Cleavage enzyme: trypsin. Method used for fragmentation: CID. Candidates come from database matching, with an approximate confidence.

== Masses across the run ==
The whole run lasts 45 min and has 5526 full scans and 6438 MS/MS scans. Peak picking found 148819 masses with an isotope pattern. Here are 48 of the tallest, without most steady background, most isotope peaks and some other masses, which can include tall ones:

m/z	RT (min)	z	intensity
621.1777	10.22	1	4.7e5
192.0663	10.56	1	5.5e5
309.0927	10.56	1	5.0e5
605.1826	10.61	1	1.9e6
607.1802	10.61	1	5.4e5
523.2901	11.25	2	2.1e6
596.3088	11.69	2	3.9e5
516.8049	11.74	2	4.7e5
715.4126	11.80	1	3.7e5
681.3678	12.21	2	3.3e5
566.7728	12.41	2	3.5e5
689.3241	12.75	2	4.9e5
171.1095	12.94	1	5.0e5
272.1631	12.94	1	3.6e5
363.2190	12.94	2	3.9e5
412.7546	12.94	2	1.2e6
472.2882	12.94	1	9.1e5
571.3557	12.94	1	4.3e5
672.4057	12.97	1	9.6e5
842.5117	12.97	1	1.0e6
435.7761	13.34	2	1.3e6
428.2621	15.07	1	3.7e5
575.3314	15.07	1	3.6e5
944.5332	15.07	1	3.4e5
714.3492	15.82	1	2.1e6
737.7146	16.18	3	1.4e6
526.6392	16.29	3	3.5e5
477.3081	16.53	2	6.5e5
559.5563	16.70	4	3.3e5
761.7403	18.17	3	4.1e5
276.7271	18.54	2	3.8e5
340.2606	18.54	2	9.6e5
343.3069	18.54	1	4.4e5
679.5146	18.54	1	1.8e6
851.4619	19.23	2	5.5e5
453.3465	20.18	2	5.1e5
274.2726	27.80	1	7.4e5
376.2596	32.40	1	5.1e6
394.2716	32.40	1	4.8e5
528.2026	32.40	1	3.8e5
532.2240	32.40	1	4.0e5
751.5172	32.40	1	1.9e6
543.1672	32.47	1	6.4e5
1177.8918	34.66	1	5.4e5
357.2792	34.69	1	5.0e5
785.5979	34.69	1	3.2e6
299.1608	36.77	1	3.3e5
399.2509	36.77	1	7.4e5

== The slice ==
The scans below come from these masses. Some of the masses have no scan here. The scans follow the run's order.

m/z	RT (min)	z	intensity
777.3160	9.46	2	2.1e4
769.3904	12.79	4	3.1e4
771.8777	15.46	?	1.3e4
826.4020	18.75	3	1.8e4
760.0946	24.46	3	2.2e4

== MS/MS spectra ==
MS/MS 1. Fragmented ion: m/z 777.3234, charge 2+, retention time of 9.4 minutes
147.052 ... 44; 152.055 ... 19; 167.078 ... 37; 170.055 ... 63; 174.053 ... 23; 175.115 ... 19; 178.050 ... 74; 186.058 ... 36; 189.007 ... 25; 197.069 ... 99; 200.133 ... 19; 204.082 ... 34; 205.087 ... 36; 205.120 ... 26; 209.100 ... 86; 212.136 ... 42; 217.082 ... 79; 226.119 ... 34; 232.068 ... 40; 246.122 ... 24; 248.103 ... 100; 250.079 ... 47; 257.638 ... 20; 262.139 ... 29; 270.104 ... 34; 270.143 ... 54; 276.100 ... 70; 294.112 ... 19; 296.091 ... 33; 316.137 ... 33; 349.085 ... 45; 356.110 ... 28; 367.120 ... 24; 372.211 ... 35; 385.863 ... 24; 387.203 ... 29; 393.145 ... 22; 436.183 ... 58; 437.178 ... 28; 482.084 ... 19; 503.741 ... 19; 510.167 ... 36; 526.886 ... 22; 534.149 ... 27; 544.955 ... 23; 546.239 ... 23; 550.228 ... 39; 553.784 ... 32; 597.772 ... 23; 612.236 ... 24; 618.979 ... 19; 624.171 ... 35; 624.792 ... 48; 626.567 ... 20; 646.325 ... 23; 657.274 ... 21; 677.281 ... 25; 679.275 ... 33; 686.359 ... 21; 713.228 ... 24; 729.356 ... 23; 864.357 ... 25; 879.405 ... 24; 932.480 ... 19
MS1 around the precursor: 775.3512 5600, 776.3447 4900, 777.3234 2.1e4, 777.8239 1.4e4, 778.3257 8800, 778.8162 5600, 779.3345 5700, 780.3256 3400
Match: TC[+71.0371]VADENAENC[+71.0371]DK [90%]
Peak labels:
mz,ion
248.103,a2
276.100,b2
436.183,y3
550.228,y4
679.275,y5
262.139,y2
864.357,y7

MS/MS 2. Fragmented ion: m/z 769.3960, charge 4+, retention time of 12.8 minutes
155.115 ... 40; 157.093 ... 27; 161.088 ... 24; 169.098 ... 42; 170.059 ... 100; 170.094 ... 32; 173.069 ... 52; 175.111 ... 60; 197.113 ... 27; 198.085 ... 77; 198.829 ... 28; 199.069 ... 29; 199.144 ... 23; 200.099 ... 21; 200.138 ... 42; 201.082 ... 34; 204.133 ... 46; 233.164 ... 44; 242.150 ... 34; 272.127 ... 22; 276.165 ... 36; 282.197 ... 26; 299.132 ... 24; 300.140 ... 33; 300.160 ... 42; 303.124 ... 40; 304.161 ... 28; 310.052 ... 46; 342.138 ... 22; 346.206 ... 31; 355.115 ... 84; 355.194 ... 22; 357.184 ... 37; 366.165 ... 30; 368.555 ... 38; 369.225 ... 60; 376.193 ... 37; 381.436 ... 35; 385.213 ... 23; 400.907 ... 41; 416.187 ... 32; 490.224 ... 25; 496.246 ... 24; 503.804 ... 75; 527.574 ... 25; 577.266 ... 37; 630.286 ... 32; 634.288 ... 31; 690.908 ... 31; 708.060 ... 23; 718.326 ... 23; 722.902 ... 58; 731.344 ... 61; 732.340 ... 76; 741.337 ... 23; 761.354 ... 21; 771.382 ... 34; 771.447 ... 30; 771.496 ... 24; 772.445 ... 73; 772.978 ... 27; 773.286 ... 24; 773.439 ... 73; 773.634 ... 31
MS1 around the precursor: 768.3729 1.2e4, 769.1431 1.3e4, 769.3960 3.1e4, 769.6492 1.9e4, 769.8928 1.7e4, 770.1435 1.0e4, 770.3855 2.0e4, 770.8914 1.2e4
Match: FIPRPRPAAPPPM[+15.9949]VAEAPSGGTEPGSEGER isolated at M+1 [85%]
Peak labels:
mz,ion
732.340,y7 13C
503.804,b9²⁺
772.445,b14²⁺
731.344,y7
722.902,b13²⁺
233.164,a2
300.160,internal VAE
400.907,b11³⁺
368.555,b10³⁺
577.266,y5
630.286,y13²⁺
634.288,y6
366.165,y7²⁺
304.161,y2
490.224,y4
299.132,internal PSGG
272.127,internal AEA

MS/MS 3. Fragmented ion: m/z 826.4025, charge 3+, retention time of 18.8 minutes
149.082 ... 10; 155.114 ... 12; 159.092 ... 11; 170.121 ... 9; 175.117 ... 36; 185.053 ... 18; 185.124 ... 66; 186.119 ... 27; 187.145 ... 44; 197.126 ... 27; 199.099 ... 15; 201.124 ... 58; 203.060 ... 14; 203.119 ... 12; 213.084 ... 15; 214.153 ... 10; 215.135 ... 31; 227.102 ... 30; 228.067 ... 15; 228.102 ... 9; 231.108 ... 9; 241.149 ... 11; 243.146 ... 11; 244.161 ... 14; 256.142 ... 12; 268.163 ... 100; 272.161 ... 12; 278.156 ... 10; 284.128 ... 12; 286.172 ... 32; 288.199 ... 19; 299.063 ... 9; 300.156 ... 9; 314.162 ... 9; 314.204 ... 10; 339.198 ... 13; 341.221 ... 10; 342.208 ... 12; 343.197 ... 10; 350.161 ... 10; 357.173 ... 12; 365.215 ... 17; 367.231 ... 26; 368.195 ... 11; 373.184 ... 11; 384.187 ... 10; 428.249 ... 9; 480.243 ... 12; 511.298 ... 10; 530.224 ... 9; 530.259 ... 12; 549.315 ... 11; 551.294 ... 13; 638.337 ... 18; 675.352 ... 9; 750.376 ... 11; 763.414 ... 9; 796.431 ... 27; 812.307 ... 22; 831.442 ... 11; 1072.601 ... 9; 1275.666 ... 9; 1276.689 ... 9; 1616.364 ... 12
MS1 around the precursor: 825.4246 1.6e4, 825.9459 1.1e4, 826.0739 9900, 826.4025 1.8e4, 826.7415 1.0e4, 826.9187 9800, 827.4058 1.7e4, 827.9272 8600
Match: TVHAAPETNGIGSPEGQSQEAQLR [85%]
Peak labels:
mz,ion
201.124,b2
175.117,y1
288.199,y2
244.161,y4²⁺
480.243,b5
831.442,y7
750.376,y14²⁺
300.156,y5-NH3²⁺

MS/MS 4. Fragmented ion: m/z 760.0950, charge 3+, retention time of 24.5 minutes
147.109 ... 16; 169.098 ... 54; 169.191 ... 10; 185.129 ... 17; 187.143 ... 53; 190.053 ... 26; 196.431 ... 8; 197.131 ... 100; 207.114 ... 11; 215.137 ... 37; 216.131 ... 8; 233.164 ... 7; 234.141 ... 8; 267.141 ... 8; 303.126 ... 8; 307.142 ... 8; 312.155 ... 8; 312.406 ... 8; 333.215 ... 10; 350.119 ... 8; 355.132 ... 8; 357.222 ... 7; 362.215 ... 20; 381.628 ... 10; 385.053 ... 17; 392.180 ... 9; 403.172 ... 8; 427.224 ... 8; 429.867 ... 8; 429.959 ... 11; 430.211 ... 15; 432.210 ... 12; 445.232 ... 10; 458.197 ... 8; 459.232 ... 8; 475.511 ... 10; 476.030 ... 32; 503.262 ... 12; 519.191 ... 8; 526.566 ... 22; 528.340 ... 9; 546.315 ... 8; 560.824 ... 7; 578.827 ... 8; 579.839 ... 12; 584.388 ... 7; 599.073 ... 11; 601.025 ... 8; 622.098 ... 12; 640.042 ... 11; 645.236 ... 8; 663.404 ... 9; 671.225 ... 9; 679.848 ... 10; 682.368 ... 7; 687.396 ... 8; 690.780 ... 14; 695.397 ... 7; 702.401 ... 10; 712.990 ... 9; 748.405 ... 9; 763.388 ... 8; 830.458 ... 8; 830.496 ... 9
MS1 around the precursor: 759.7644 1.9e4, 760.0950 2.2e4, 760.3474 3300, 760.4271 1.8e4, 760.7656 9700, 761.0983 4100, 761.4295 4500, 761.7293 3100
Match: TLFDPVSFAKDLLAGGVAAAVSK isolated at M+1 [90%]
Peak labels:
mz,ion
187.143,a2
215.137,b2
147.109,y1
333.215,y3
702.401,y8
312.155,internal DPV
234.141,y2
830.458,y10
216.131,y2-H2O
546.315,y6

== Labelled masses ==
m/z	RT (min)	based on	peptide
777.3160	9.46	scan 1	TC[+71.0371]VADENAENC[+71.0371]DK
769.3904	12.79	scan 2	FIPRPRPAAPPPM[+15.9949]VAEAPSGGTEPGSEGER isolated at M+1
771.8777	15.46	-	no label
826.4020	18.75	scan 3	TVHAAPETNGIGSPEGQSQEAQLR
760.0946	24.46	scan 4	TLFDPVSFAKDLLAGGVAAAVSK isolated at M+1